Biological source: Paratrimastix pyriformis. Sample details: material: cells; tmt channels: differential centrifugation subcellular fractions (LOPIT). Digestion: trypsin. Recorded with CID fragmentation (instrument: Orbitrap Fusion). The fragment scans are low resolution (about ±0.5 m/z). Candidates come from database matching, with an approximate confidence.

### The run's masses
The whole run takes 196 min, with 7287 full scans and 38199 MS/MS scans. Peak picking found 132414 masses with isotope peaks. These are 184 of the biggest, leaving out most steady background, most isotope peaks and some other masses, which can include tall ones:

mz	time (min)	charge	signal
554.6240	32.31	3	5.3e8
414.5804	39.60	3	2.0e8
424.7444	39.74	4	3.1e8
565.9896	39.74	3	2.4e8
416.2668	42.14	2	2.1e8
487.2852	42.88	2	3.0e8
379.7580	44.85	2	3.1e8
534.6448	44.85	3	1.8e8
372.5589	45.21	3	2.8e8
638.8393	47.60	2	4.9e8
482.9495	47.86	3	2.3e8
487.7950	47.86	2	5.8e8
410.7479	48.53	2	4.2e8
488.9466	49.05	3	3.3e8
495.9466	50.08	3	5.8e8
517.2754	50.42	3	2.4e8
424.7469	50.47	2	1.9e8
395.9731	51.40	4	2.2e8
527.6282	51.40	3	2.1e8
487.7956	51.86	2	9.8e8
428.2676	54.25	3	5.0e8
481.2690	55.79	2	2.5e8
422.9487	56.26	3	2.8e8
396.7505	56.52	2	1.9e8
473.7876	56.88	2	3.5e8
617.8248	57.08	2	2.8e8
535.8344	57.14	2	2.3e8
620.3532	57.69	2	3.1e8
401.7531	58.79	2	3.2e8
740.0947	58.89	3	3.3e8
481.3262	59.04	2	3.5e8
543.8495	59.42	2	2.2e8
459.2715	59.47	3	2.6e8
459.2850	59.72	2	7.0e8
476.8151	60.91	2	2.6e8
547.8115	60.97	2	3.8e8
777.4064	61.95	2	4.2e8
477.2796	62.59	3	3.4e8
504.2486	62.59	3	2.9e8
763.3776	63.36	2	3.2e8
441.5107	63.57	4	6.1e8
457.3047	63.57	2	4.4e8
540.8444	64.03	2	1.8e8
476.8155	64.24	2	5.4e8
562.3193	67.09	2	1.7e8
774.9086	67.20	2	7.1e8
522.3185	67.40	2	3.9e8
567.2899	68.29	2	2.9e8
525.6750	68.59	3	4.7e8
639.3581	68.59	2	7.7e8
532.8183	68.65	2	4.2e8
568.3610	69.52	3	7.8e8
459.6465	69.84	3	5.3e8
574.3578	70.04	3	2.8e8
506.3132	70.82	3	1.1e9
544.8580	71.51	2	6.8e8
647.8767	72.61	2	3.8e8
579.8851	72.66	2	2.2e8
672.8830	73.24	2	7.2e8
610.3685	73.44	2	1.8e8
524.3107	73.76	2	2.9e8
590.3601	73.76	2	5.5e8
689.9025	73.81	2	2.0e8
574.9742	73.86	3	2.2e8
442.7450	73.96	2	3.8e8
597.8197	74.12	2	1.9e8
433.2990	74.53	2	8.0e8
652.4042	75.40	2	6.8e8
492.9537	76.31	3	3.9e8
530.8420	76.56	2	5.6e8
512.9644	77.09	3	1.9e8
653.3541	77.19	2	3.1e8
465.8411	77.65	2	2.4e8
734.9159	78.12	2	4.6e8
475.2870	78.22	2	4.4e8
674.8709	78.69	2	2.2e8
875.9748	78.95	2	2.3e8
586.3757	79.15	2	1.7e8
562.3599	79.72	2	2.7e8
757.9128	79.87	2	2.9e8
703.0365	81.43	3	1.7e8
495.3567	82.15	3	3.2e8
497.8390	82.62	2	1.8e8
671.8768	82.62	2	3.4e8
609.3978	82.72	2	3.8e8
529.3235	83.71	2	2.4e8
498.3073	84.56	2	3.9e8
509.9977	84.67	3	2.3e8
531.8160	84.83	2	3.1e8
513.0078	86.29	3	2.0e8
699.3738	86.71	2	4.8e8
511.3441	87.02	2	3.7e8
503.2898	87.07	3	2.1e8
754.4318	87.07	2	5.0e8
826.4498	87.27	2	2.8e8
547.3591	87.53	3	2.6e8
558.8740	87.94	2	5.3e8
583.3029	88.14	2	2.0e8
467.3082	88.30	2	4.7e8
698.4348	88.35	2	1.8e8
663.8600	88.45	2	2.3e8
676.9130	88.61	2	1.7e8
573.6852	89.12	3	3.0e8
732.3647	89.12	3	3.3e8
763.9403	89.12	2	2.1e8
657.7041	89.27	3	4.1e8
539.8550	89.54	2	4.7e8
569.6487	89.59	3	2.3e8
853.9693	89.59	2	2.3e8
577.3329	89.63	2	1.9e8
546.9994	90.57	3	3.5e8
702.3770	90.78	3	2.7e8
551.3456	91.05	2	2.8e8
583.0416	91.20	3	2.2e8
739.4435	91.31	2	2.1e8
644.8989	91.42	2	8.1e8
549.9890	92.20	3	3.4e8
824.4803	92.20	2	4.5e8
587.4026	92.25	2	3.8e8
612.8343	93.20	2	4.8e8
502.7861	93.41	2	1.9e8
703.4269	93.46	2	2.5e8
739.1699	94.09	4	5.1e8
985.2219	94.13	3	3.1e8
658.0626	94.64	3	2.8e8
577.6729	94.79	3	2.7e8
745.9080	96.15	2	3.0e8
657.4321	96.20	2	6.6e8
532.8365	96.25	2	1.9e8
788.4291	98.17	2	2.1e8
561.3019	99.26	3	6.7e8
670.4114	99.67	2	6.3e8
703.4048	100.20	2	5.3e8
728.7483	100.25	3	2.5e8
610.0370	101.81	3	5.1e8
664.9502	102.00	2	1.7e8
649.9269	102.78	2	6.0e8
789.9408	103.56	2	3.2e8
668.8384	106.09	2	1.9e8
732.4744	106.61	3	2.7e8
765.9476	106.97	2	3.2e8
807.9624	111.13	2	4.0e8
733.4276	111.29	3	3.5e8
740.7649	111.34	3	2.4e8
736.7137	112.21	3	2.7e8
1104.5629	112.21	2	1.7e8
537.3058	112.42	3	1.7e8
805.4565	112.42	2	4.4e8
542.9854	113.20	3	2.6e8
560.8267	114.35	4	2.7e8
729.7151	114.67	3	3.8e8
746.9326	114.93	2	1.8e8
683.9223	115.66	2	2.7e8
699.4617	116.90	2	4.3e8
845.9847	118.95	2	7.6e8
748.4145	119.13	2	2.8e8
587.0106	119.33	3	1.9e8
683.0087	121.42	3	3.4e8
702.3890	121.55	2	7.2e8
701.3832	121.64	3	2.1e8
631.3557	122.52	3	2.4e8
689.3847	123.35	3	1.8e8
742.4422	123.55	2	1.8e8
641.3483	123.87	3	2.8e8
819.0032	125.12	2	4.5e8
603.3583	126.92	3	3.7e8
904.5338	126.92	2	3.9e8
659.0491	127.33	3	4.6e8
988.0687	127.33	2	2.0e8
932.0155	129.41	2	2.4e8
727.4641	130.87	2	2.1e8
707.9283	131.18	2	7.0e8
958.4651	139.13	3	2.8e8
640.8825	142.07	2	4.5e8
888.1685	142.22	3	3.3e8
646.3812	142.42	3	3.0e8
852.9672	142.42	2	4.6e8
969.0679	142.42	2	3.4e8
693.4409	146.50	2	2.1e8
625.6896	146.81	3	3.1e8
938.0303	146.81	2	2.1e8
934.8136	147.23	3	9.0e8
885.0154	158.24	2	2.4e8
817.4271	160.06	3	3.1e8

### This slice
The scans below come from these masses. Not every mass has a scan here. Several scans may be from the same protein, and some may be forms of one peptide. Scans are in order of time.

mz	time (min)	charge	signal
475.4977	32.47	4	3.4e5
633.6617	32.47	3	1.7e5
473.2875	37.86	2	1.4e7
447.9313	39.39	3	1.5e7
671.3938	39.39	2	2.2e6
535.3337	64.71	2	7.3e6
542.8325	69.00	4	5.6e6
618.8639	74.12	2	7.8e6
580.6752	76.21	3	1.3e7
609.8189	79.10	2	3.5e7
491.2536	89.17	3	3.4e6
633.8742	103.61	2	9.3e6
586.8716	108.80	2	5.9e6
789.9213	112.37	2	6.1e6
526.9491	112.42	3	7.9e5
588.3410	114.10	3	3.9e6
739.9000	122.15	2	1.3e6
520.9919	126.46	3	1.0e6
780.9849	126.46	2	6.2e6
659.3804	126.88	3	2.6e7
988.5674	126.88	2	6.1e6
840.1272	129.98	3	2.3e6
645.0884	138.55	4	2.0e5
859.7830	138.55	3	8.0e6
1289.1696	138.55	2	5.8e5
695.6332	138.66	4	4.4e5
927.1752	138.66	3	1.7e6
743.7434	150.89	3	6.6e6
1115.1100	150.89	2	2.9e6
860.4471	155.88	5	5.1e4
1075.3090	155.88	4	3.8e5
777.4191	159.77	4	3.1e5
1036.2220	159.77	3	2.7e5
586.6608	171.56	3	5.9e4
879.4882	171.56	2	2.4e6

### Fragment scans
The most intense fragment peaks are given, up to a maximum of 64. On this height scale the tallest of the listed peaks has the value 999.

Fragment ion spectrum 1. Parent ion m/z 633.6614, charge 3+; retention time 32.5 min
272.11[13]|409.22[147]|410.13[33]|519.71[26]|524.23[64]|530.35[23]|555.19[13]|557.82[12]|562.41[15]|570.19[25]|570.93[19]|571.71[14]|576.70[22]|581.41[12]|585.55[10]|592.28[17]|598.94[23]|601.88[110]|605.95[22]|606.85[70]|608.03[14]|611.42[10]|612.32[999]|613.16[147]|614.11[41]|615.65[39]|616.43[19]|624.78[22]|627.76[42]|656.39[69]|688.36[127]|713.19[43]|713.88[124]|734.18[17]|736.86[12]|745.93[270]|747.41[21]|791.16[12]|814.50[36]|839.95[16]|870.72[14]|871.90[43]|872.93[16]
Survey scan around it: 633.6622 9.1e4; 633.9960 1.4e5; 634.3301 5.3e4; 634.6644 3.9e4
Peak labels:
m/z 409.22: y3 +HPR
m/z 524.23: y4 +D
m/z 688.36: b8^2
m/z 745.93: b9^2 +D
m/z 814.50: b10^2 +H
m/z 627.76: prec-H2O^3
m/z 410.13: y3+i
Top candidate: [TMT6plex]-K[TMT6plex]FGNAM[Oxidation]HDDHPR
Assignment confidence: 0.99

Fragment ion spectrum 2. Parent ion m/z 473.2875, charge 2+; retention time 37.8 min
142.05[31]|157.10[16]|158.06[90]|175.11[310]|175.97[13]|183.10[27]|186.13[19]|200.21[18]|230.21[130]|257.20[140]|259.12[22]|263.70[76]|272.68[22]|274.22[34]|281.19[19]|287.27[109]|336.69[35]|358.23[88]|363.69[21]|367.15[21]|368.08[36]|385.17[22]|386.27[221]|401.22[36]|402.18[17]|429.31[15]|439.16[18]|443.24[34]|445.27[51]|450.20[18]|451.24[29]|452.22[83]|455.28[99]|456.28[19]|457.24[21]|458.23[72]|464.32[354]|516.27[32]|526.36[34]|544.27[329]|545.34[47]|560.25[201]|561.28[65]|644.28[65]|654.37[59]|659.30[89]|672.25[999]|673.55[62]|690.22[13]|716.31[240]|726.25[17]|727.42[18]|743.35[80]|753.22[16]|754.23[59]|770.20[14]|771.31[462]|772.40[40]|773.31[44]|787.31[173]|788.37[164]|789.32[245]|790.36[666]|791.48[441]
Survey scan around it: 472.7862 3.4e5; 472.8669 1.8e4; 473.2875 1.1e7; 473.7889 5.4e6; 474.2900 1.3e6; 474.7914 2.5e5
Peak labels:
m/z 175.11: y1 +R
m/z 274.22: y2 +V
m/z 560.25: y5 +SAQ
m/z 659.30: y6 +V
m/z 287.27: b1 +[TMT6plex]-G
m/z 386.27: b2 +V
m/z 544.27: b4 +SA
m/z 672.25: b5 +Q
m/z 771.31: b6 +V
m/z 158.06: y1-NH3
m/z 257.20: y2-NH3
m/z 385.17: y3-NH3
m/z 368.08: b2-H2O
m/z 455.28: b3-H2O
m/z 526.36: b4-H2O
m/z 654.37: b5-H2O
m/z 754.23: b6-NH3
m/z 259.12: a1
m/z 358.23: a2
m/z 445.27: a3
m/z 516.27: a4
m/z 464.32: prec-H2O^2
m/z 545.34: b4+i
m/z 561.28: y5+i
m/z 772.40: b6+i
Top candidate: [TMT6plex]-GVSAQVR
Assignment confidence: 0.75

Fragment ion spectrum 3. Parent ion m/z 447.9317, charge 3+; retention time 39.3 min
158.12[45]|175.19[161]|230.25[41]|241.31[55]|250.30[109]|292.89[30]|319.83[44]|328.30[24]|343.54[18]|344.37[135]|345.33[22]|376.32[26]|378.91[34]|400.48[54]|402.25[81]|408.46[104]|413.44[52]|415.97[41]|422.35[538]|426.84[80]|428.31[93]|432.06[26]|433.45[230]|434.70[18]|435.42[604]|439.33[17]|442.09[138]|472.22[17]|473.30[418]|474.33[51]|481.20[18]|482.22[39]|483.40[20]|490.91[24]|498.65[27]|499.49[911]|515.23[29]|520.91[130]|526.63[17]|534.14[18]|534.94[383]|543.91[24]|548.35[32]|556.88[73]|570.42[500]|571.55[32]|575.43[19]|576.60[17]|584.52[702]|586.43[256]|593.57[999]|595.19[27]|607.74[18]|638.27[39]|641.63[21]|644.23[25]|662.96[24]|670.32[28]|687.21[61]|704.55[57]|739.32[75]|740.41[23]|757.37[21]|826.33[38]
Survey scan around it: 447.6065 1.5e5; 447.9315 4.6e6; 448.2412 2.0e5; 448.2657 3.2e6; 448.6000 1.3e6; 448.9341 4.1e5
Peak labels:
m/z 175.19: y1 +R
m/z 402.25: y4 +GAV
m/z 250.30: y5^2 +P
m/z 378.91: y7^2 +TR
m/z 435.42: y8^2 +I
m/z 344.37: b1 +[TMT6plex]-N
m/z 473.30: b2 +E
m/z 586.43: b3 +I
m/z 422.35: b5^2 +TR
m/z 534.94: b8^2 +PGA
m/z 584.52: b9^2 +V
m/z 158.12: y1-NH3
m/z 499.49: b7^2 or y5
m/z 442.09: prec-H2O^3
m/z 474.33: b2+i
Top candidate: [TMT6plex]-NEITRPGAVR
Assignment confidence: 0.99

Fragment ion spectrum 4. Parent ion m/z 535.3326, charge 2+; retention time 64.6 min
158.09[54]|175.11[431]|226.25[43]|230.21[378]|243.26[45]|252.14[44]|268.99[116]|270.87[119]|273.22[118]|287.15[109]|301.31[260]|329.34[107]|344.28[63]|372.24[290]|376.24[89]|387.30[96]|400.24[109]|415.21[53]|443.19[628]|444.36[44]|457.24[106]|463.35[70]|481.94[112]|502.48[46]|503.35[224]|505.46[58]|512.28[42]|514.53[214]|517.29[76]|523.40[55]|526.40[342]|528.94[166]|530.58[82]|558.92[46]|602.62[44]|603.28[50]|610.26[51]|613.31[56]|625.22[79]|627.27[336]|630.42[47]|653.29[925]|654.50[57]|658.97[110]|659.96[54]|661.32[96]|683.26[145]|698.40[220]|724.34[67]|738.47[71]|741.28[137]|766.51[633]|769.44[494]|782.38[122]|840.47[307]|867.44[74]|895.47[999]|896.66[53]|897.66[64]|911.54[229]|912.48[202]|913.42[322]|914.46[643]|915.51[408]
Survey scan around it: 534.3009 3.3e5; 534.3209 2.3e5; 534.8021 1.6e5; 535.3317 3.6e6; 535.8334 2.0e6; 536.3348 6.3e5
Peak labels:
m/z 175.11: y1 +R
m/z 627.27: y5
m/z 698.40: y6 +A
m/z 769.44: y7 +A
m/z 301.31: b1 +[TMT6plex]-A
m/z 372.24: b2 +A
m/z 443.19: b3 +A
m/z 653.29: b5 +PL
m/z 766.51: b6 +I
m/z 895.47: b7 +E
m/z 158.09: y1-NH3
m/z 287.15: y2-NH3
m/z 400.24: y3-NH3
m/z 610.26: y5-NH3
m/z 376.24: y7-H2O^2
m/z 273.22: a1
m/z 344.28: a2
m/z 415.21: a3
m/z 738.47: a6
m/z 526.40: prec-H2O^2
m/z 444.36: b3+i
m/z 896.66: b7+i
Top candidate: [TMT6plex]-AAAPLIER
Assignment confidence: 0.99

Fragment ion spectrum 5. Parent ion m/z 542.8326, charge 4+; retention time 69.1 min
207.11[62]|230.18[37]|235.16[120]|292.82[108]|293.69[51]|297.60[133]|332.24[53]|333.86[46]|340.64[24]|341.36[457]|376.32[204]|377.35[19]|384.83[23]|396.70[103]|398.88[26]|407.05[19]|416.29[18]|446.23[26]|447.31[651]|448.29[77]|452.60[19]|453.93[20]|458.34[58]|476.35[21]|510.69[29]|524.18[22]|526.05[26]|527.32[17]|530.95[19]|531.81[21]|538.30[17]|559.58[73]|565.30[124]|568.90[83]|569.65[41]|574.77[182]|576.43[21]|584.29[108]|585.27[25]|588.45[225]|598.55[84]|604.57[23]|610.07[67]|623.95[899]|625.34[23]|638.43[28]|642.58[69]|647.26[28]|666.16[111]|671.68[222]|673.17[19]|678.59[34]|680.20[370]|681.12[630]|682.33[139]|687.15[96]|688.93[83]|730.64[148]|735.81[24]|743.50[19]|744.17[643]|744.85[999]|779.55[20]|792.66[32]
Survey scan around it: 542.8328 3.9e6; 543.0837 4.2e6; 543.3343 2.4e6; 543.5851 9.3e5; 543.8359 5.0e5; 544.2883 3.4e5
Peak labels:
m/z 376.32: y1 +K[TMT6plex]
m/z 447.31: y2 +A
m/z 584.29: y3 +H
m/z 292.82: y3^2
m/z 341.36: y4^2 +P
m/z 610.07: y10^2
m/z 638.43: y11^2 +G
m/z 687.15: y12^2 +P
m/z 588.45: b10^2
m/z 623.95: b11^2 +A
m/z 680.20: b12^2 +L
m/z 744.85: b13^2 +Q
m/z 598.55: b16^3 +PHA
m/z 377.35: y1+i
m/z 448.29: y2+i
m/z 585.27: y3+i
Top candidate: [TMT6plex]-TVRPLPGPAGALQPHAK[TMT6plex]
Assignment confidence: 0.99

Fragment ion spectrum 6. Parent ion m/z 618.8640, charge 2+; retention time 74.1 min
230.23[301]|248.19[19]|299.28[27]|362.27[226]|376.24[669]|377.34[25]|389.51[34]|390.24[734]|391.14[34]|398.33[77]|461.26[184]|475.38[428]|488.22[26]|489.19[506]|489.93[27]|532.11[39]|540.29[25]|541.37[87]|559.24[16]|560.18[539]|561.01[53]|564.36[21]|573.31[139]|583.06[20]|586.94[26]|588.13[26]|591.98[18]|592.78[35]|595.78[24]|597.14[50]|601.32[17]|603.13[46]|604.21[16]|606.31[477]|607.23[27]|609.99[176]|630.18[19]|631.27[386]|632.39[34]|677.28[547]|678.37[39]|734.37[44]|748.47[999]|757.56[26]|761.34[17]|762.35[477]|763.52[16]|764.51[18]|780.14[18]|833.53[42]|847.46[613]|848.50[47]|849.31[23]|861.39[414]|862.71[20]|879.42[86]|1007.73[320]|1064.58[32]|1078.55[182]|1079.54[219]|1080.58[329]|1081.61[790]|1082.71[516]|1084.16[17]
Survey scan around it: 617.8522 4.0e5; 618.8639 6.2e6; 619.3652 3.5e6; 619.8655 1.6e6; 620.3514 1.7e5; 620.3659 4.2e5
Peak labels:
m/z 376.24: y1 +K[TMT6plex]
m/z 475.38: y2 +V
m/z 606.31: y3 +M
m/z 677.28: y4 +A
m/z 748.47: y5 +A
m/z 847.46: y6 +V
m/z 390.24: b1 +[TMT6plex]-C[Carbamidomethyl]
m/z 489.19: b2 +V
m/z 560.18: b3 +A
m/z 631.27: b4 +A
m/z 762.35: b5 +M
m/z 861.39: b6 +V
m/z 362.27: a1
m/z 461.26: a2
m/z 734.37: a5
m/z 609.99: prec-H2O^2
m/z 377.34: y1+i
m/z 391.14: b1+i
m/z 561.01: b3+i
m/z 607.23: y3+i
m/z 632.39: b4+i
m/z 678.37: y4+i
m/z 763.52: b5+i
m/z 848.50: y6+i
Top candidate: [TMT6plex]-C[Carbamidomethyl]VAAMVK[TMT6plex]
Assignment confidence: 0.99

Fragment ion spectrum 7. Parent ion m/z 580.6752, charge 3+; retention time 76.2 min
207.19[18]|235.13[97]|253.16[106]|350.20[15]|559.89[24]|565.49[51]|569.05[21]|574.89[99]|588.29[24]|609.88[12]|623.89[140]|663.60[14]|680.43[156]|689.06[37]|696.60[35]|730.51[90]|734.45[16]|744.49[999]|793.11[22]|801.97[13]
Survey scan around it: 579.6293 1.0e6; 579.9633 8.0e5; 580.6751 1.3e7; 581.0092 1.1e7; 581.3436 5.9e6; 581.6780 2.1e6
Compared with scan 5, this peptide measures about 428.30 Da lighter. Recurring here: that scan's b10^2, b11^2, b12^2 and b13^2.
Peak labels:
m/z 253.16: y2 +PH
m/z 565.49: y5 +ALQ
m/z 559.89: b9^2
m/z 588.29: b10^2 +G
m/z 623.89: b11^2 +A
m/z 680.43: b12^2 +L
m/z 744.49: b13^2 +Q
m/z 793.11: b14^2 +P
m/z 235.13: y2-H2O
m/z 569.05: y12-H2O^2
m/z 696.60: y14-H2O^2
m/z 574.89: prec-H2O^3
Top candidate: [TMT6plex]-TVRPLPGPAGALQPH
Assignment confidence: 0.90

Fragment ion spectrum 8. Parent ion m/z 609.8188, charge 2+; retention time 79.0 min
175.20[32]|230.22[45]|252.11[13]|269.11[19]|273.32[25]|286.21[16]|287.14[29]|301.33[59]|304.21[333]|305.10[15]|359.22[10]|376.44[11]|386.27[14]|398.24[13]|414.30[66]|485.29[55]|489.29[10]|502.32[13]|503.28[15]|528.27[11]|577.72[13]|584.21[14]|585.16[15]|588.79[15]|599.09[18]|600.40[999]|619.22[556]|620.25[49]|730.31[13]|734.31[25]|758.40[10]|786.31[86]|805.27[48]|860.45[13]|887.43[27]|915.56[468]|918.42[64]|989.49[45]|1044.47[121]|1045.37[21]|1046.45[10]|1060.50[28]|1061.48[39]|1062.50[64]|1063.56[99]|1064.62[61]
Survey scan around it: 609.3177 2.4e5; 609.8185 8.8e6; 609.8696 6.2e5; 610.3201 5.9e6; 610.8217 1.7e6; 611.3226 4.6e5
Peak labels:
m/z 175.20: y1 +R
m/z 304.21: y2 +E
m/z 619.22: y4 +WE
m/z 734.31: y5 +D
m/z 805.27: y6 +A
m/z 918.42: y7 +L
m/z 414.30: b2 +[TMT6plex]-AL
m/z 485.29: b3 +A
m/z 600.40: b4 +D
m/z 786.31: b5 +W
m/z 915.56: b6 +E
m/z 1044.47: b7 +E
m/z 287.14: y2-NH3
m/z 273.32: a1
m/z 887.43: a6
m/z 620.25: y4+i
m/z 1045.37: b7+i
Top candidate: [TMT6plex]-ALADWEER
Assignment confidence: 0.99

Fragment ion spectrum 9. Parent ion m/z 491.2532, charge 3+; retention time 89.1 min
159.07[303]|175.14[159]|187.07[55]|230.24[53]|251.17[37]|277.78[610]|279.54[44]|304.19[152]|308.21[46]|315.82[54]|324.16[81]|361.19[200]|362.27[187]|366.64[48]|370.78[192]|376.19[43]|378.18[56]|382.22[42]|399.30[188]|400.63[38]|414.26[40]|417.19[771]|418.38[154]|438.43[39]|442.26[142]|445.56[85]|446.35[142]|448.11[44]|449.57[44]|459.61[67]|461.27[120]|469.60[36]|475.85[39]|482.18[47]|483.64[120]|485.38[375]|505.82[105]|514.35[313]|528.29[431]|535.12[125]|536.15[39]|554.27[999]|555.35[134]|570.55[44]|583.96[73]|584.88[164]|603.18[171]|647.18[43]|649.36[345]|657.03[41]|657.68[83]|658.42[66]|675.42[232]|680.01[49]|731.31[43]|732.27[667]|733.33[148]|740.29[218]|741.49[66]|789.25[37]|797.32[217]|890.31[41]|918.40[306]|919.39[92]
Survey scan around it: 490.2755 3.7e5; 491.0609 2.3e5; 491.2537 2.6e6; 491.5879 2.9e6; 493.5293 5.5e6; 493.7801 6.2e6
Peak labels:
m/z 175.14: y1 +R
m/z 304.19: y2 +E
m/z 417.19: y3 +L
m/z 554.27: y4 +H
m/z 277.78: y4^2
m/z 740.29: y5 +W
m/z 370.78: y5^2
m/z 797.32: y6 +G
m/z 399.30: y6^2
m/z 361.19: b1 +[TMT6plex]-M
m/z 675.42: b3 +QW
m/z 732.27: b4 +G
m/z 366.64: b4^2
m/z 918.40: b5 +W
m/z 528.29: b6^2 +H
m/z 584.88: b7^2 +L
m/z 649.36: b8^2 +E
m/z 461.27: a2
m/z 485.38: prec-H2O^3
m/z 159.07: imm(W)
m/z 418.38: y3+i
m/z 555.35: y4+i
m/z 733.33: b4+i
m/z 919.39: b5+i
Top candidate: [TMT6plex]-MQWGWHLER
Assignment confidence: 0.99

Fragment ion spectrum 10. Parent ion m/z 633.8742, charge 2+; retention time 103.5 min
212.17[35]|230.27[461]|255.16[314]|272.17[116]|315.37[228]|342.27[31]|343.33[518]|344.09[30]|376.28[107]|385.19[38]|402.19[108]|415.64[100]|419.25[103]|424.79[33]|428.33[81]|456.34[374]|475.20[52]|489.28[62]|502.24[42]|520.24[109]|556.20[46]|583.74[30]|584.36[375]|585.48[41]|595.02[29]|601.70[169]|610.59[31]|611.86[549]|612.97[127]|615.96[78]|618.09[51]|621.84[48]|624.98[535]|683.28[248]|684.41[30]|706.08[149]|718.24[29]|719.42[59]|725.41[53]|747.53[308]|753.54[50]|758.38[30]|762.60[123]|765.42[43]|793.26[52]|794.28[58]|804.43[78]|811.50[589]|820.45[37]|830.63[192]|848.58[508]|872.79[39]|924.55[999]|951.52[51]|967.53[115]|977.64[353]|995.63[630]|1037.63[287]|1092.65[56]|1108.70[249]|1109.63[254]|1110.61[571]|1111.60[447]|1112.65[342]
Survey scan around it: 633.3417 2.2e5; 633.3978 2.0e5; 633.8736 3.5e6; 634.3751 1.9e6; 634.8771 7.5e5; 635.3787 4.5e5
Peak labels:
m/z 272.17: y2 +PR
m/z 419.25: y3 +F
m/z 520.24: y4 +T
m/z 683.28: y5 +Y
m/z 342.27: y5^2
m/z 811.50: y6 +Q
m/z 924.55: y7 +I
m/z 343.33: b1 +[TMT6plex]-L
m/z 456.34: b2 +I
m/z 584.36: b3 +Q
m/z 747.53: b4 +Y
m/z 848.58: b5 +T
m/z 995.63: b6 +F
m/z 1092.65: b7 +P
m/z 255.16: y2-NH3
m/z 402.19: y3-NH3
m/z 502.24: y4-H2O
m/z 830.63: b5-H2O
m/z 977.64: b6-H2O
m/z 315.37: a1
m/z 428.33: a2
m/z 624.98: prec-H2O^2
m/z 585.48: b3+i
m/z 684.41: y5+i
Top candidate: [TMT6plex]-LIQYTFPR
Assignment confidence: 0.99

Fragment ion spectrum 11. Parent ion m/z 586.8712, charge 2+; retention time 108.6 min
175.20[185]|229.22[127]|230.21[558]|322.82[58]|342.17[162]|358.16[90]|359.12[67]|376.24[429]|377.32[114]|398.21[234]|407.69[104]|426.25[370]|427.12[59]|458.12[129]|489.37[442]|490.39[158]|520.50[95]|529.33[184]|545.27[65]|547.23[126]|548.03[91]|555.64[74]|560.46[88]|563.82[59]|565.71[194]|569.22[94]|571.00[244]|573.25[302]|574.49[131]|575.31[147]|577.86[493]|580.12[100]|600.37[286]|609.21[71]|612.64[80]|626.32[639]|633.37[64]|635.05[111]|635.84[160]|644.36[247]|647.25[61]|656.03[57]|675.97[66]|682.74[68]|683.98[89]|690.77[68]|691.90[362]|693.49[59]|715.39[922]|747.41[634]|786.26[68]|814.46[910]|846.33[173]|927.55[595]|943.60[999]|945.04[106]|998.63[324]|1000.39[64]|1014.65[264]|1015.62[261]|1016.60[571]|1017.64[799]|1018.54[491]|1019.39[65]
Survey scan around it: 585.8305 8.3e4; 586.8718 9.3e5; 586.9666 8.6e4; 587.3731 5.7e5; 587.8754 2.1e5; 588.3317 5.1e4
Peak labels:
m/z 175.20: y1 +R
m/z 529.33: y5
m/z 600.37: y6 +A
m/z 747.41: y7 +F
m/z 426.25: b2 +[TMT6plex]-PV
m/z 573.25: b3 +F
m/z 644.36: b4 +A
m/z 715.39: b5 +A
m/z 814.46: b6 +V
m/z 927.55: b7 +L
m/z 998.63: b8 +A
m/z 342.17: y3-NH3
m/z 626.32: b4-H2O
m/z 398.21: a2
m/z 545.27: a3
m/z 577.86: prec-H2O^2
m/z 427.12: b2+i
Top candidate: [TMT6plex]-PVFAAVLAR
Assignment confidence: 0.99

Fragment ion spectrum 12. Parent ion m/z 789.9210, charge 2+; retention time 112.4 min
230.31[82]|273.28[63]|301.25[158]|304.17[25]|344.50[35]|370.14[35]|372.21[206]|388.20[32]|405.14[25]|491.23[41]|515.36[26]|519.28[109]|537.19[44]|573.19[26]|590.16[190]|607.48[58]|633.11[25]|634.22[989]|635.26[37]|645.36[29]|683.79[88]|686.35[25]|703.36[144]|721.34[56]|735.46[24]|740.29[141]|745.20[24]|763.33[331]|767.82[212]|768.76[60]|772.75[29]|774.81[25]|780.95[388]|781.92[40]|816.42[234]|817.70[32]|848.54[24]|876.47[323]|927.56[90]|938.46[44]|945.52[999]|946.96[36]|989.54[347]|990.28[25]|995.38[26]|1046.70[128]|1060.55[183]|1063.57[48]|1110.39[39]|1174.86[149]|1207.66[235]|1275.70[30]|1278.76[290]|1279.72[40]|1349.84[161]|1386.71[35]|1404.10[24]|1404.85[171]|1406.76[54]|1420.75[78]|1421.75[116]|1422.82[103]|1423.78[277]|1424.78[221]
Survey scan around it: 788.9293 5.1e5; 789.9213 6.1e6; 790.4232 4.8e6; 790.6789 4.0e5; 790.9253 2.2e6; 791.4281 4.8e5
Peak labels:
m/z 304.17: y2 +ER
m/z 405.14: y3 +T
m/z 590.16: y5 +GQ
m/z 703.36: y6 +L
m/z 816.42: y7 +L
m/z 945.52: y8 +E
m/z 1060.55: y9 +D
m/z 1207.66: y10 +F
m/z 1278.76: y11 +A
m/z 301.25: b1 +[TMT6plex]-A
m/z 372.21: b2 +A
m/z 519.28: b3 +F
m/z 634.22: b4 +D
m/z 763.33: b5 +E
m/z 876.47: b6 +L
m/z 989.54: b7 +L
m/z 1046.70: b8 +G
m/z 1275.70: b10 +QT
m/z 1404.85: b11 +E
m/z 388.20: y3-NH3
m/z 515.36: y4-H2O
m/z 573.19: y5-NH3
m/z 686.35: y6-NH3
m/z 927.56: y8-H2O
m/z 1386.71: b11-H2O
m/z 273.28: a1
m/z 491.23: a3
m/z 735.46: a5
m/z 848.54: a6
m/z 780.95: prec-H2O^2
m/z 635.26: b4+i
m/z 1279.72: y11+i
Top candidate: [TMT6plex]-AAFDELLGQTER
Assignment confidence: 0.99

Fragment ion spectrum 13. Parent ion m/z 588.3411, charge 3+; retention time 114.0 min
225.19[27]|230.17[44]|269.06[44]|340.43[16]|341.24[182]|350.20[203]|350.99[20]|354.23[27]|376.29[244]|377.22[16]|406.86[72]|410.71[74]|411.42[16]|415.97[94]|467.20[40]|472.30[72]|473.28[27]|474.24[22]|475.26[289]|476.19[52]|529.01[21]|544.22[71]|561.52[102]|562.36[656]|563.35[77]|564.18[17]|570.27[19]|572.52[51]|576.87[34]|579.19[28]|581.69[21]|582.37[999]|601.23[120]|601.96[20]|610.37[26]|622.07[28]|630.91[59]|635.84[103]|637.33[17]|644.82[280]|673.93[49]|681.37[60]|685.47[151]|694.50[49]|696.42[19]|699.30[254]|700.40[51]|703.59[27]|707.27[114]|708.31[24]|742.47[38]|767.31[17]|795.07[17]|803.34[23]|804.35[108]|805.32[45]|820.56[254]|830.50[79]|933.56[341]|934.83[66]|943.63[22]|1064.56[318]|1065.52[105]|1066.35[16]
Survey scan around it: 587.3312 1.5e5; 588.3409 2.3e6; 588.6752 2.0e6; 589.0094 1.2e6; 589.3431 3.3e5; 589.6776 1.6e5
Peak labels:
m/z 376.29: y1 +K[TMT6plex]
m/z 475.26: y2 +V
m/z 562.36: y3 +S
m/z 699.30: y4 +H
m/z 350.20: y4^2
m/z 830.50: y5 +M
m/z 415.97: y5^2
m/z 943.63: y6 +L
m/z 472.30: y6^2
m/z 529.01: y7^2 +L
m/z 610.37: y8^2 +Y
m/z 544.22: b2 +[TMT6plex]-WQ
m/z 707.27: b3 +Y
m/z 820.56: b4 +L
m/z 933.56: b5 +L
m/z 1064.56: b6 +M
m/z 644.82: b8^2 +HS
m/z 694.50: b9^2 +V
m/z 681.37: y4-H2O
m/z 803.34: b4-NH3
m/z 635.84: b8-H2O^2
m/z 685.47: b9-H2O^2
m/z 601.23: b7^2 or y8-H2O^2
m/z 582.37: prec-H2O^3
m/z 377.22: y1+i
m/z 476.19: y2+i
m/z 563.35: y3+i
m/z 700.40: y4+i
m/z 708.31: b3+i
m/z 1065.52: b6+i
Top candidate: [TMT6plex]-WQYLLMHSVK[TMT6plex]
Assignment confidence: 0.99

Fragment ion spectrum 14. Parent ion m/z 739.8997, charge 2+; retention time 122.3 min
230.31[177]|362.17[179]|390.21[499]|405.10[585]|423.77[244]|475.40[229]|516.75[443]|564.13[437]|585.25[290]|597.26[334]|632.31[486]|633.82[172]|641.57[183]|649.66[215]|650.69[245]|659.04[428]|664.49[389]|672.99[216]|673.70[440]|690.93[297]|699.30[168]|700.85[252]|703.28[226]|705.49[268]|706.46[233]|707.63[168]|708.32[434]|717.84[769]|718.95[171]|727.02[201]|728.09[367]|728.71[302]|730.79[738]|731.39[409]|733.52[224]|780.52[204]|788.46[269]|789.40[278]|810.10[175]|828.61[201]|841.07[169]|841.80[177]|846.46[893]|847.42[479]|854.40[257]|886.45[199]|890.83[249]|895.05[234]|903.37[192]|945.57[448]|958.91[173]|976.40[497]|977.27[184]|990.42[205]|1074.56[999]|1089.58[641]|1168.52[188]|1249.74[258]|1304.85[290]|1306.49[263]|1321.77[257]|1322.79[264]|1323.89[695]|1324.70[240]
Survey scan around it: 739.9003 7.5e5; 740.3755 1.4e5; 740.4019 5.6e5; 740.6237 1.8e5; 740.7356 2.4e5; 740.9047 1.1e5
Peak labels:
m/z 405.10: y3 +VMR
m/z 847.42: y7
m/z 976.40: y8 +E
m/z 1089.58: y9 +L
m/z 390.21: b1 +[TMT6plex]-C[Carbamidomethyl]
m/z 632.31: b3 +LE
m/z 846.46: b5 +TL
m/z 945.57: b6 +V
m/z 1074.56: b7 +E
m/z 362.17: a1
m/z 475.40: a2
m/z 730.79: prec-H2O^2
m/z 977.27: y8+i
Top candidate: [TMT6plex]-C[Carbamidomethyl]LETLVEVMR
Assignment confidence: 0.99

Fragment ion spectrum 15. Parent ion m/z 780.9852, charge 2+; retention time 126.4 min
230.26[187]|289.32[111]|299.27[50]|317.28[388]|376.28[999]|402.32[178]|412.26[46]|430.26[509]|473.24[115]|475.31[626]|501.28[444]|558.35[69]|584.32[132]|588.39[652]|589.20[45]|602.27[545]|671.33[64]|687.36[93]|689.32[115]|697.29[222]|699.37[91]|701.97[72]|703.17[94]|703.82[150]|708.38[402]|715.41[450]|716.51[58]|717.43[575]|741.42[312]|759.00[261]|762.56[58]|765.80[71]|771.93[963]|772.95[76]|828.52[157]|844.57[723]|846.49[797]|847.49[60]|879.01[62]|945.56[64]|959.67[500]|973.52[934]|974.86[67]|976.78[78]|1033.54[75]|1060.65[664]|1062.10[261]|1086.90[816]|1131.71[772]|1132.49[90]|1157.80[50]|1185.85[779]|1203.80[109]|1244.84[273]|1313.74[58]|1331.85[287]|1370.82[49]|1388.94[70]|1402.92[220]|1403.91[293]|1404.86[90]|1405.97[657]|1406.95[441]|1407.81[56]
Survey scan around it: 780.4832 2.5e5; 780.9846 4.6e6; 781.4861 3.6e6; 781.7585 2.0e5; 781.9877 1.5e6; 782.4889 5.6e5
Peak labels:
m/z 376.28: y1 +K[TMT6plex]
m/z 475.31: y2 +V
m/z 588.39: y3 +L
m/z 717.43: y4 +E
m/z 846.49: y5 +E
m/z 959.67: y6 +L
m/z 1060.65: y7 +T
m/z 1131.71: y8 +A
m/z 1244.84: y9 +I
m/z 317.28: b1 +[TMT6plex]-S
m/z 430.26: b2 +I
m/z 501.28: b3 +A
m/z 602.27: b4 +T
m/z 715.41: b5 +L
m/z 844.57: b6 +E
m/z 973.52: b7 +E
m/z 699.37: y4-H2O
m/z 828.52: y5-H2O
m/z 412.26: b2-H2O
m/z 584.32: b4-H2O
m/z 697.29: b5-H2O
m/z 289.32: a1
m/z 402.32: a2
m/z 473.24: a3
m/z 945.56: a7
m/z 771.93: prec-H2O^2
m/z 589.20: y3+i
m/z 716.51: b5+i
m/z 847.49: y5+i
Top candidate: [TMT6plex]-SIATLEELVK[TMT6plex]
Assignment confidence: 0.99

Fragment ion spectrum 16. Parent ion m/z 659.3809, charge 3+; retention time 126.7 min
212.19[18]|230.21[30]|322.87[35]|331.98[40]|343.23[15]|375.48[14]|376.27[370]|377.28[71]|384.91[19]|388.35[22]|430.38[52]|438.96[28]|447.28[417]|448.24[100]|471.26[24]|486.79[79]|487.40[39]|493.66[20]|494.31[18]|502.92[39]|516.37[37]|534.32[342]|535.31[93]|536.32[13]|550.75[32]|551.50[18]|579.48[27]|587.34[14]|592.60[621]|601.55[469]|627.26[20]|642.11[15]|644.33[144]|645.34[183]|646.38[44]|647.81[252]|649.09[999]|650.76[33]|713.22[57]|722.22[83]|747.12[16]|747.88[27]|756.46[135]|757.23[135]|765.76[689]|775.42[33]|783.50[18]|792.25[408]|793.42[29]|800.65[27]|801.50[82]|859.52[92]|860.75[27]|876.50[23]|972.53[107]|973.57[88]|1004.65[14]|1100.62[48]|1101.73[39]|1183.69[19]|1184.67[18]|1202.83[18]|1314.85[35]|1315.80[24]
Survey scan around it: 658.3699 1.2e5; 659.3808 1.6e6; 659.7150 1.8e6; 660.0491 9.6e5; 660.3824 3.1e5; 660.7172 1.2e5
Peak labels:
m/z 376.27: y1 +K[TMT6plex]
m/z 447.28: y2 +A
m/z 534.32: y3 +S
m/z 775.42: y5 +LQ
m/z 388.35: y5^2
m/z 876.50: y6 +T
m/z 438.96: y6^2
m/z 1004.65: y7 +Q
m/z 502.92: y7^2
m/z 343.23: b1 +[TMT6plex]-I
m/z 471.26: b2 +Q
m/z 972.53: b6
m/z 486.79: b6^2
m/z 1100.62: b7 +Q
m/z 601.55: b8^2 +T
m/z 1314.85: b9 +L
m/z 722.22: b10^2 +Q
m/z 765.76: b11^2 +S
m/z 516.37: y3-H2O
m/z 644.33: y4-H2O
m/z 645.34: y4-NH3
m/z 592.60: b8-H2O^2
m/z 649.09: b9-H2O^2
m/z 756.46: b11-H2O^2
m/z 792.25: b12-H2O^2
m/z 859.52: b5 or y6-NH3
m/z 377.28: y1+i
m/z 448.24: y2+i
m/z 535.31: y3+i
m/z 646.38: y4-NH3+i
m/z 1101.73: b7+i
m/z 1315.80: b9+i
Top candidate: [TMT6plex]-IQDC[Carbamidomethyl]LIQTLQSAK[TMT6plex]
Assignment confidence: 0.99

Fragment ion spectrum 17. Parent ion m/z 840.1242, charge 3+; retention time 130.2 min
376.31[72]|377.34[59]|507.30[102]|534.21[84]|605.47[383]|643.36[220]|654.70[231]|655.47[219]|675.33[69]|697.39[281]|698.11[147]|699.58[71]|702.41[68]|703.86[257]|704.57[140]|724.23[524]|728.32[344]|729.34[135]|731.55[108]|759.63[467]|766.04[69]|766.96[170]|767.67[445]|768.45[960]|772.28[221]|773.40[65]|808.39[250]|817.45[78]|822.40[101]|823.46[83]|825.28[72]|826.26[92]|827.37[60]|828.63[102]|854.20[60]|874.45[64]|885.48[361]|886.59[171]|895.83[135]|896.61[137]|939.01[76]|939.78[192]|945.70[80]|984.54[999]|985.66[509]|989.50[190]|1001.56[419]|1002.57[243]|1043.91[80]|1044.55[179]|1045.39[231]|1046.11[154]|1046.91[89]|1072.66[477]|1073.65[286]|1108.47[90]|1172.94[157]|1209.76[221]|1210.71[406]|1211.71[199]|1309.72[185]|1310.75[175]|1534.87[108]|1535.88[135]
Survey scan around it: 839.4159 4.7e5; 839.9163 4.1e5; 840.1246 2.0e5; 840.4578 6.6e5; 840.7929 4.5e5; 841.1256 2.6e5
Peak labels:
m/z 728.32: y6
m/z 1001.56: y8 +C[Carbamidomethyl]L
m/z 1072.66: y9 +A
m/z 1209.76: y10 +H
m/z 605.47: y10^2
m/z 1534.87: y13 +PEV
m/z 767.67: y13^2
m/z 817.45: y14^2 +V
m/z 874.45: y15^2 +L
m/z 643.36: b4
m/z 772.28: b5 +E
m/z 885.48: b6 +L
m/z 984.54: b7 +V
m/z 1210.71: b9 +PE
m/z 1309.72: b10 +V
m/z 724.23: b11^2 +H
m/z 759.63: b12^2 +A
m/z 895.83: b14^2 +C[Carbamidomethyl]L
m/z 1108.47: b18^2
m/z 1172.94: b19^2 +E
m/z 808.39: y14-H2O^2
m/z 729.34: y6+i
m/z 773.40: b5+i
m/z 886.59: b6+i
m/z 985.66: b7+i
m/z 1002.57: y8+i
m/z 1073.65: y9+i
m/z 1211.71: b9+i
m/z 1310.75: b10+i
Top candidate: [TMT6plex]-QLGDELVPEVHAC[Carbamidomethyl]LPTLLER
Assignment confidence: 0.99

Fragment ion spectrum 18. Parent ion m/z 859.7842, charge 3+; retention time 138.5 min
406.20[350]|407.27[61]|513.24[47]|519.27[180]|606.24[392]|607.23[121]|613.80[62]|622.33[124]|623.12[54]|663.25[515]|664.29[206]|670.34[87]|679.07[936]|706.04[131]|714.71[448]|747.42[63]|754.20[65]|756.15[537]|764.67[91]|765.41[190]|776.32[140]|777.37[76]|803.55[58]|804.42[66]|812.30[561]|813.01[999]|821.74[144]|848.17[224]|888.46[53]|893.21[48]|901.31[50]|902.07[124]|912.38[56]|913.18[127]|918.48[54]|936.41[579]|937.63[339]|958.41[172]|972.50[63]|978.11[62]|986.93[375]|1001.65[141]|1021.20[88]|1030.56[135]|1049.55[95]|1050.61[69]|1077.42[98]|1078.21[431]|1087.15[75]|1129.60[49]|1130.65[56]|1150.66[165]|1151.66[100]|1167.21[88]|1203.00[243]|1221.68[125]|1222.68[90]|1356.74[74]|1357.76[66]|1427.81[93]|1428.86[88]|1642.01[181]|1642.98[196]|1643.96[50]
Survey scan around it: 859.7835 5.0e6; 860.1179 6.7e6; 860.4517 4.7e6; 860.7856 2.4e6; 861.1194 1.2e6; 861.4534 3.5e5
Peak labels:
m/z 406.20: y3 +C[Carbamidomethyl]AR
m/z 519.27: y4 +L
m/z 606.24: y5 +S
m/z 663.25: y6 +G
m/z 776.32: y7 +L
m/z 936.41: y8 +C[Carbamidomethyl]
m/z 1049.55: y9 +I
m/z 1150.66: y10 +T
m/z 1221.68: y11 +A
m/z 888.46: b7
m/z 1001.65: b8 +I
m/z 1129.60: b9 +Q
m/z 622.33: b10^2 +N
m/z 1356.74: b11 +L
m/z 679.07: b11^2
m/z 1427.81: b12 +A
m/z 714.71: b12^2
m/z 765.41: b13^2 +T
m/z 1642.01: b14 +I
m/z 821.74: b14^2
m/z 958.41: b16^2 +C[Carbamidomethyl]L
m/z 986.93: b17^2 +G
m/z 918.48: y8-H2O
m/z 756.15: b13-H2O^2
m/z 1021.20: b18-H2O^2
m/z 407.27: y3+i
m/z 607.23: y5+i
m/z 664.29: y6+i
m/z 777.37: y7+i
m/z 1050.61: y9+i
m/z 1151.66: y10+i
m/z 1222.68: y11+i
m/z 1357.76: b11+i
m/z 1428.86: b12+i
m/z 1642.98: b14+i
Top candidate: [TMT6plex]-LGDQSGTIQNLATIC[Carbamidomethyl]LGSLC[Carbamidomethyl]AR
Assignment confidence: 0.99

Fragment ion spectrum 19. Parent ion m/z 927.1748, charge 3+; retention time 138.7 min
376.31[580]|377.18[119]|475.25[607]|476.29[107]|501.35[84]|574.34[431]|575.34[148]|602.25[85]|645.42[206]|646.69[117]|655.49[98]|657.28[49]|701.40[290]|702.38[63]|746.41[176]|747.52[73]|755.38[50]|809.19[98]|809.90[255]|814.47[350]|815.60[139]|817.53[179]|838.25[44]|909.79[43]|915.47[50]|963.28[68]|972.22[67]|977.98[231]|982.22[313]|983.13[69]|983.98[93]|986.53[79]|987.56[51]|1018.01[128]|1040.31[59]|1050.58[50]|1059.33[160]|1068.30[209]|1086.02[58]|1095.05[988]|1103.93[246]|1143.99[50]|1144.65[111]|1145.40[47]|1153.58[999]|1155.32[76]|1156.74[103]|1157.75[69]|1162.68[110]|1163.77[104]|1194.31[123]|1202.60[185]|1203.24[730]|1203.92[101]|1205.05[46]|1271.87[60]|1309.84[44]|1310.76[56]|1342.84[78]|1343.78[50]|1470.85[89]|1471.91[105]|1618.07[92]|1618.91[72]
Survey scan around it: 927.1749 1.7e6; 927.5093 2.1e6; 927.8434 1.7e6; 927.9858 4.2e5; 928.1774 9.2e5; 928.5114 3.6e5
Peak labels:
m/z 376.31: y1 +K[TMT6plex]
m/z 475.25: y2 +V
m/z 574.34: y3 +V
m/z 645.42: y4 +A
m/z 746.41: y5 +T
m/z 817.53: y6 +A
m/z 1162.68: y9 +GQC[Carbamidomethyl]
m/z 1309.84: y10 +F
m/z 655.49: y10^2
m/z 755.38: y12^2 +AQ
m/z 983.98: y17^2
m/z 1040.31: y18^2 +L
m/z 501.35: b3 +[TMT6plex]-SIA
m/z 602.25: b4 +T
m/z 701.40: b5 +V
m/z 814.47: b6 +L
m/z 986.53: b8 +N[Deamidated]G
m/z 1156.74: b10 +GL
m/z 1271.87: b11 +D
m/z 1342.84: b12 +A
m/z 1470.85: b13 +Q
m/z 809.90: b14^2 +F
m/z 982.22: b17^2 +GQC[Carbamidomethyl]
m/z 1068.30: b19^2 +AT
m/z 1103.93: b20^2 +A
m/z 1153.58: b21^2 +V
m/z 1202.60: b22^2 +V
m/z 1144.65: y9-H2O
m/z 1095.05: b20-H2O^2
m/z 1143.99: b21-H2O^2
m/z 377.18: y1+i
m/z 476.29: y2+i
m/z 575.34: y3+i
m/z 702.38: b5+i
m/z 747.52: y5+i
m/z 815.60: b6+i
m/z 987.56: b8+i
m/z 1157.75: b10+i
m/z 1343.78: b12+i
Top candidate: [TMT6plex]-SIATVLN[Deamidated]GGLDAQFGQC[Carbamidomethyl]ATAVVK[TMT6plex]
Assignment confidence: 0.85

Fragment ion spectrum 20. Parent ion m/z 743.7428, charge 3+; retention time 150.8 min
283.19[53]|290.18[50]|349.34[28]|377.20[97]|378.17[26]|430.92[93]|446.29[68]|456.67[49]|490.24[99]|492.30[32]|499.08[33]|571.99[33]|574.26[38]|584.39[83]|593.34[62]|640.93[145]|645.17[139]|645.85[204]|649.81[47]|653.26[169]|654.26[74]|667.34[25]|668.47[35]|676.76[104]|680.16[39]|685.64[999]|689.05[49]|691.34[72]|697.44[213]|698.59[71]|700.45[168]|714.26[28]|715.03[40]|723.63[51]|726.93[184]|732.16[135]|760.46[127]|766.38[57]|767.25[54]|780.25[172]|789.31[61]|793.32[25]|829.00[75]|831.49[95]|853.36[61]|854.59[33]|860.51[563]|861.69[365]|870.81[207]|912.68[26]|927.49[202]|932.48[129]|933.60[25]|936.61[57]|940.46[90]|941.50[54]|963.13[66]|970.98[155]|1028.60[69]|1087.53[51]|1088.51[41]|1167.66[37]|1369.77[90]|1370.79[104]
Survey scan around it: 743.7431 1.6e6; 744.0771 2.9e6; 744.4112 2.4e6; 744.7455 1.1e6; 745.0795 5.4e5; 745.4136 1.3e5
Peak labels:
m/z 290.18: y2 +DR
m/z 377.20: y3 +S
m/z 490.24: y4 +L
m/z 653.26: y5 +Y
m/z 766.38: y6 +L
m/z 853.36: y7 +S
m/z 940.46: y8 +S
m/z 1087.53: y9 +F
m/z 1369.77: y12 +PGQ
m/z 685.64: y12^2
m/z 584.39: b3 +[TMT6plex]-LLQ
m/z 697.44: b4 +L
m/z 860.51: b5 +Y
m/z 430.92: b5^2
m/z 571.99: b8^2 +PGQ
m/z 645.85: b9^2 +F
m/z 689.05: b10^2 +S
m/z 870.81: b13^2 +SLY
m/z 927.49: b14^2 +L
m/z 970.98: b15^2 +S
m/z 676.76: y12-NH3^2 or y12-H2O^2
m/z 378.17: y3+i
m/z 654.26: y5+i
m/z 698.59: b4+i
m/z 861.69: b5+i
m/z 941.50: y8+i
m/z 1088.51: y9+i
Top candidate: [TMT6plex]-LLQLYPGQFSSLYLSDR
Assignment confidence: 0.99

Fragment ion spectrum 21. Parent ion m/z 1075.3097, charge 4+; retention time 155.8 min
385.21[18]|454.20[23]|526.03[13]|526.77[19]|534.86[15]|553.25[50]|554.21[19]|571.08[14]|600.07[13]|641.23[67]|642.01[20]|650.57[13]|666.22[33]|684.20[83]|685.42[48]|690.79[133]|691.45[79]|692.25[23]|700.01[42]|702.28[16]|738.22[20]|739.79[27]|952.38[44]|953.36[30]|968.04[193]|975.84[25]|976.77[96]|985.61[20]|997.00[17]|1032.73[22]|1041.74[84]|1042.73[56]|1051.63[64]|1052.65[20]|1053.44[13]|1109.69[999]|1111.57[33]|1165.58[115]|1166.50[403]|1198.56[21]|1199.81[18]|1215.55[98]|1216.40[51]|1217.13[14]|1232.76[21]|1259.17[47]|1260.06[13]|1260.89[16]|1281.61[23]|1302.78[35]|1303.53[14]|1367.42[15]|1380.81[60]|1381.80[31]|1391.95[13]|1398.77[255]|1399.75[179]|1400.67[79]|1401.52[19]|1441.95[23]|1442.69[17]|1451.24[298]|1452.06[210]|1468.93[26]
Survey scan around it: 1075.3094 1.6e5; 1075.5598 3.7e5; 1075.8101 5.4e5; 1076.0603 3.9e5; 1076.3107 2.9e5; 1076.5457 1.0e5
Peak labels:
m/z 1165.58: y21^2
m/z 1215.55: y22^2 +V
m/z 1451.24: y27^2
m/z 952.38: b6
m/z 1051.63: b7 +V
m/z 1198.56: b8 +F
m/z 1398.77: b10 +TV
m/z 1041.74: b17^2
m/z 1441.95: y27-H2O^2
m/z 1281.61: b9-H2O
m/z 953.36: b6+i
m/z 1052.65: b7+i
m/z 1399.75: b10+i
Top candidate: [TMT6plex]-EYTDVDVFTVPAESSVLPPGVTLNTEHQDLITPVMVR
Assignment confidence: 0.90

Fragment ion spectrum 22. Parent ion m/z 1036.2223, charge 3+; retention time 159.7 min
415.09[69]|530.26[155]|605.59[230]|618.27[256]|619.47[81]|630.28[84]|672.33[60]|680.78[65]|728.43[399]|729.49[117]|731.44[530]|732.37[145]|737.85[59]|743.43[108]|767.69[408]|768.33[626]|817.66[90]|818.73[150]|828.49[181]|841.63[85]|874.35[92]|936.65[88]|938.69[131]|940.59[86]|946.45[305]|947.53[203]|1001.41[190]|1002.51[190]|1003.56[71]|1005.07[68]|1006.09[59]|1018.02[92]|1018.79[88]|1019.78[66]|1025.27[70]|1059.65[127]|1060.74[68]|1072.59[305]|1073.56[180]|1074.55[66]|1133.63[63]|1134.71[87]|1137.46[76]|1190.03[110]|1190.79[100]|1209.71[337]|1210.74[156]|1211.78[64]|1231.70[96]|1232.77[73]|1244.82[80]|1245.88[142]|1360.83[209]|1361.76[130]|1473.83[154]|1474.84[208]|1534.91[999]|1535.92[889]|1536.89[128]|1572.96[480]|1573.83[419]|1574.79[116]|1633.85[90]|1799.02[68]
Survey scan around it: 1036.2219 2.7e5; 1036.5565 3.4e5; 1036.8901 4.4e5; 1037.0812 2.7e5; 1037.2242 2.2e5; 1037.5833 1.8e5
Against scan 17, this peptide measures about 588.29 Da heavier. Shared peaks include that scan's y6, y8, y9, y10, y10^2, y13, y14^2 and y15^2. Moved by the same mass: that scan's b4 to 1231.70 (b10 here), b5 to 1360.83 (b11 here), b6 to 1473.83 (b12 here), b7 to 1572.96 (b13 here), b9 to 1799.02 (b15 here).
Peak labels:
m/z 530.26: y4
m/z 728.43: y6 +PT
m/z 841.63: y7 +L
m/z 1001.41: y8 +C[Carbamidomethyl]
m/z 1072.59: y9 +A
m/z 1209.71: y10 +H
m/z 605.59: y10^2
m/z 1534.91: y13 +PEV
m/z 768.33: y13^2
m/z 1633.85: y14 +V
m/z 817.66: y14^2
m/z 874.35: y15^2 +L
m/z 938.69: y16^2 +E
m/z 618.27: b4
m/z 731.44: b5 +I
m/z 946.45: b7 +SQ
m/z 1059.65: b8 +L
m/z 1231.70: b10 +GD
m/z 1360.83: b11 +E
m/z 680.78: b11^2
m/z 1473.83: b12 +L
m/z 1572.96: b13 +V
m/z 1799.02: b15 +PE
m/z 1018.02: b17^2 +VH
m/z 1133.63: b19^2 +AC[Carbamidomethyl]
m/z 1190.03: b20^2 +L
m/z 940.59: b16-H2O^2
m/z 729.49: y6+i
m/z 732.37: b5+i
m/z 947.53: b7+i
m/z 1060.74: b8+i
m/z 1073.56: y9+i
m/z 1210.74: y10+i
m/z 1232.77: b10+i
m/z 1361.76: b11+i
m/z 1535.92: y13+i
m/z 1573.83: b13+i
Top candidate: [TMT6plex]-MGTVISQLGDELVPEVHAC[Carbamidomethyl]LPTLLER
Assignment confidence: 0.99

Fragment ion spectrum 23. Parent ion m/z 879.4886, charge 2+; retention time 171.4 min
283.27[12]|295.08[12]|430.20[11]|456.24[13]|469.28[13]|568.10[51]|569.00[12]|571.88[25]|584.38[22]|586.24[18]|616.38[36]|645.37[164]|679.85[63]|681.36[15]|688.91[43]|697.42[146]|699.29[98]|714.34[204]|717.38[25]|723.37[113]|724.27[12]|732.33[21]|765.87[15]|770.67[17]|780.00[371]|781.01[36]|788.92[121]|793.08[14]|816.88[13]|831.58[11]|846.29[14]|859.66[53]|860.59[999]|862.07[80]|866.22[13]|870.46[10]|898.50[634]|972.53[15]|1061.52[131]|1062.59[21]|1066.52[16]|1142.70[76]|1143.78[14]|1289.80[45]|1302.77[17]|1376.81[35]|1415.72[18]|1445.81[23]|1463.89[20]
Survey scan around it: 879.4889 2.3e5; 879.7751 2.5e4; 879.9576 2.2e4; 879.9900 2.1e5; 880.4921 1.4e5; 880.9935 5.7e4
Against scan 20, the neutral mass is about 471.24 Da lighter. The peaks in common include scan 20's b3, b4 and b5. Moved by the same mass: scan 20's y8 to 469.28 (y4 here), y9 to 616.38 (y5 here), y12 to 898.50 (y8 here).
Peak labels:
m/z 469.28: y4
m/z 616.38: y5 +F
m/z 898.50: y8 +PGQ
m/z 1061.52: y9 +Y
m/z 584.38: b3 +[TMT6plex]-LLQ
m/z 697.42: b4 +L
m/z 860.59: b5 +Y
m/z 1142.70: b8 +PGQ
m/z 1289.80: b9 +F
m/z 1376.81: b10 +S
m/z 1445.81: b11-H2O
m/z 1062.59: y9+i
m/z 1143.78: b8+i
Top candidate: [TMT6plex]-LLQLYPGQFSSLY
Assignment confidence: 0.99

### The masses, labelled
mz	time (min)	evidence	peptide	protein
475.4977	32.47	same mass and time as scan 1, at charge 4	[TMT6plex]-K[TMT6plex]FGNAM[Oxidation]HDDHPR	Cullin-associated NEDD8-dissociated protein 1 (A0ABQ8UUC3)
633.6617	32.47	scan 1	[TMT6plex]-K[TMT6plex]FGNAM[Oxidation]HDDHPR	Cullin-associated NEDD8-dissociated protein 1 (A0ABQ8UUC3)
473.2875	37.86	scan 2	[TMT6plex]-GVSAQVR (uncertain)	Cullin-associated NEDD8-dissociated protein 1 (A0ABQ8UUC3), if the peptide is right
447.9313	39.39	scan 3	[TMT6plex]-NEITRPGAVR	Cullin-associated NEDD8-dissociated protein 1 (A0ABQ8UUC3)
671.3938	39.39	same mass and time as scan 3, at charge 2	[TMT6plex]-NEITRPGAVR	Cullin-associated NEDD8-dissociated protein 1 (A0ABQ8UUC3)
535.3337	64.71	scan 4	[TMT6plex]-AAAPLIER	Cullin-associated NEDD8-dissociated protein 1 (A0ABQ8UUC3)
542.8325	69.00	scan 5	[TMT6plex]-TVRPLPGPAGALQPHAK[TMT6plex]	Cullin-associated NEDD8-dissociated protein 1 (A0ABQ8UUC3)
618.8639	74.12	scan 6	[TMT6plex]-C[Carbamidomethyl]VAAMVK[TMT6plex]	Cullin-associated NEDD8-dissociated protein 1 (A0ABQ8UUC3)
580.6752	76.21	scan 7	[TMT6plex]-TVRPLPGPAGALQPH	Cullin-associated NEDD8-dissociated protein 1 (A0ABQ8UUC3)
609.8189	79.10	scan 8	[TMT6plex]-ALADWEER	Cullin-associated NEDD8-dissociated protein 1 (A0ABQ8UUC3)
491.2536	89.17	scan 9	[TMT6plex]-MQWGWHLER	Coiled-coil domain-containing protein 47 (A0ABQ8UEV3)
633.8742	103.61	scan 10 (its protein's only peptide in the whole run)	[TMT6plex]-LIQYTFPR	GMP phosphodiesterase delta subunit domain-containing protein (A0ABQ8UPE2) (rests on one peptide)
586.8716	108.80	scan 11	[TMT6plex]-PVFAAVLAR	Cullin-associated NEDD8-dissociated protein 1 (A0ABQ8UUC3)
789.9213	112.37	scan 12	[TMT6plex]-AAFDELLGQTER	Cullin-associated NEDD8-dissociated protein 1 (A0ABQ8UUC3)
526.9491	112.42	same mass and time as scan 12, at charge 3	[TMT6plex]-AAFDELLGQTER	Cullin-associated NEDD8-dissociated protein 1 (A0ABQ8UUC3)
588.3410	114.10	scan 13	[TMT6plex]-WQYLLMHSVK[TMT6plex]	Cullin-associated NEDD8-dissociated protein 1 (A0ABQ8UUC3)
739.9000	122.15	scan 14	[TMT6plex]-C[Carbamidomethyl]LETLVEVMR	Cullin-associated NEDD8-dissociated protein 1 (A0ABQ8UUC3)
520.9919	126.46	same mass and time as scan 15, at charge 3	[TMT6plex]-SIATLEELVK[TMT6plex]	Cullin-associated NEDD8-dissociated protein 1 (A0ABQ8UUC3)
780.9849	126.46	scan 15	[TMT6plex]-SIATLEELVK[TMT6plex]	Cullin-associated NEDD8-dissociated protein 1 (A0ABQ8UUC3)
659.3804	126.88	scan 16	[TMT6plex]-IQDC[Carbamidomethyl]LIQTLQSAK[TMT6plex]	Cullin-associated NEDD8-dissociated protein 1 (A0ABQ8UUC3)
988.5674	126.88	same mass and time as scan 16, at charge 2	[TMT6plex]-IQDC[Carbamidomethyl]LIQTLQSAK[TMT6plex]	Cullin-associated NEDD8-dissociated protein 1 (A0ABQ8UUC3)
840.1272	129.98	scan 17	[TMT6plex]-QLGDELVPEVHAC[Carbamidomethyl]LPTLLER	Cullin-associated NEDD8-dissociated protein 1 (A0ABQ8UUC3)
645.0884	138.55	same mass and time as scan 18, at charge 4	[TMT6plex]-LGDQSGTIQNLATIC[Carbamidomethyl]LGSLC[Carbamidomethyl]AR	Cullin-associated NEDD8-dissociated protein 1 (A0ABQ8UUC3)
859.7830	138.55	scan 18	[TMT6plex]-LGDQSGTIQNLATIC[Carbamidomethyl]LGSLC[Carbamidomethyl]AR	Cullin-associated NEDD8-dissociated protein 1 (A0ABQ8UUC3)
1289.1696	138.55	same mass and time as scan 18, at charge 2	[TMT6plex]-LGDQSGTIQNLATIC[Carbamidomethyl]LGSLC[Carbamidomethyl]AR	Cullin-associated NEDD8-dissociated protein 1 (A0ABQ8UUC3)
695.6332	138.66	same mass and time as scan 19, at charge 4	[TMT6plex]-SIATVLN[Deamidated]GGLDAQFGQC[Carbamidomethyl]ATAVVK[TMT6plex]	Cullin-associated NEDD8-dissociated protein 1 (A0ABQ8UUC3)
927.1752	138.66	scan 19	[TMT6plex]-SIATVLN[Deamidated]GGLDAQFGQC[Carbamidomethyl]ATAVVK[TMT6plex]	Cullin-associated NEDD8-dissociated protein 1 (A0ABQ8UUC3)
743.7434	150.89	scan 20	[TMT6plex]-LLQLYPGQFSSLYLSDR	Coiled-coil domain-containing protein 47 (A0ABQ8UEV3)
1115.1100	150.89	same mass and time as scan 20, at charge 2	[TMT6plex]-LLQLYPGQFSSLYLSDR	Coiled-coil domain-containing protein 47 (A0ABQ8UEV3)
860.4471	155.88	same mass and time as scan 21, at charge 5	[TMT6plex]-EYTDVDVFTVPAESSVLPPGVTLNTEHQDLITPVMVR	Coiled-coil domain-containing protein 47 (A0ABQ8UEV3)
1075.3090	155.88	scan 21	[TMT6plex]-EYTDVDVFTVPAESSVLPPGVTLNTEHQDLITPVMVR	Coiled-coil domain-containing protein 47 (A0ABQ8UEV3)
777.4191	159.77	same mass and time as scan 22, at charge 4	[TMT6plex]-MGTVISQLGDELVPEVHAC[Carbamidomethyl]LPTLLER	Cullin-associated NEDD8-dissociated protein 1 (A0ABQ8UUC3)
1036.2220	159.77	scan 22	[TMT6plex]-MGTVISQLGDELVPEVHAC[Carbamidomethyl]LPTLLER	Cullin-associated NEDD8-dissociated protein 1 (A0ABQ8UUC3)
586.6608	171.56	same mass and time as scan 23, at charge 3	[TMT6plex]-LLQLYPGQFSSLY	Coiled-coil domain-containing protein 47 (A0ABQ8UEV3)
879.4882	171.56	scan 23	[TMT6plex]-LLQLYPGQFSSLY	Coiled-coil domain-containing protein 47 (A0ABQ8UEV3)

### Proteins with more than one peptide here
- Scans 1, 3, 4, 5, 6, 7, 8, 11, 12, 13, 14, 15, 16, 17, 18, 19 and 22: 17 peptides of Cullin-associated NEDD8-dissociated protein 1 (PAPYR_1660, A0ABQ8UUC3). These scans cover residues 45-52, 61-82, 151-185, 373-380, 394-405, 451-473, 533-565, 595-620, 623-632, 743-752 and 969-978 of its 1309 residues. Scan 2 may belong here too.
- Scans 9, 20, 21 and 23: 4 peptides of Coiled-coil domain-containing protein 47 (PAPYR_8039, A0ABQ8UEV3). These scans cover residues 34-42, 175-211 and 217-233 of its 444 residues.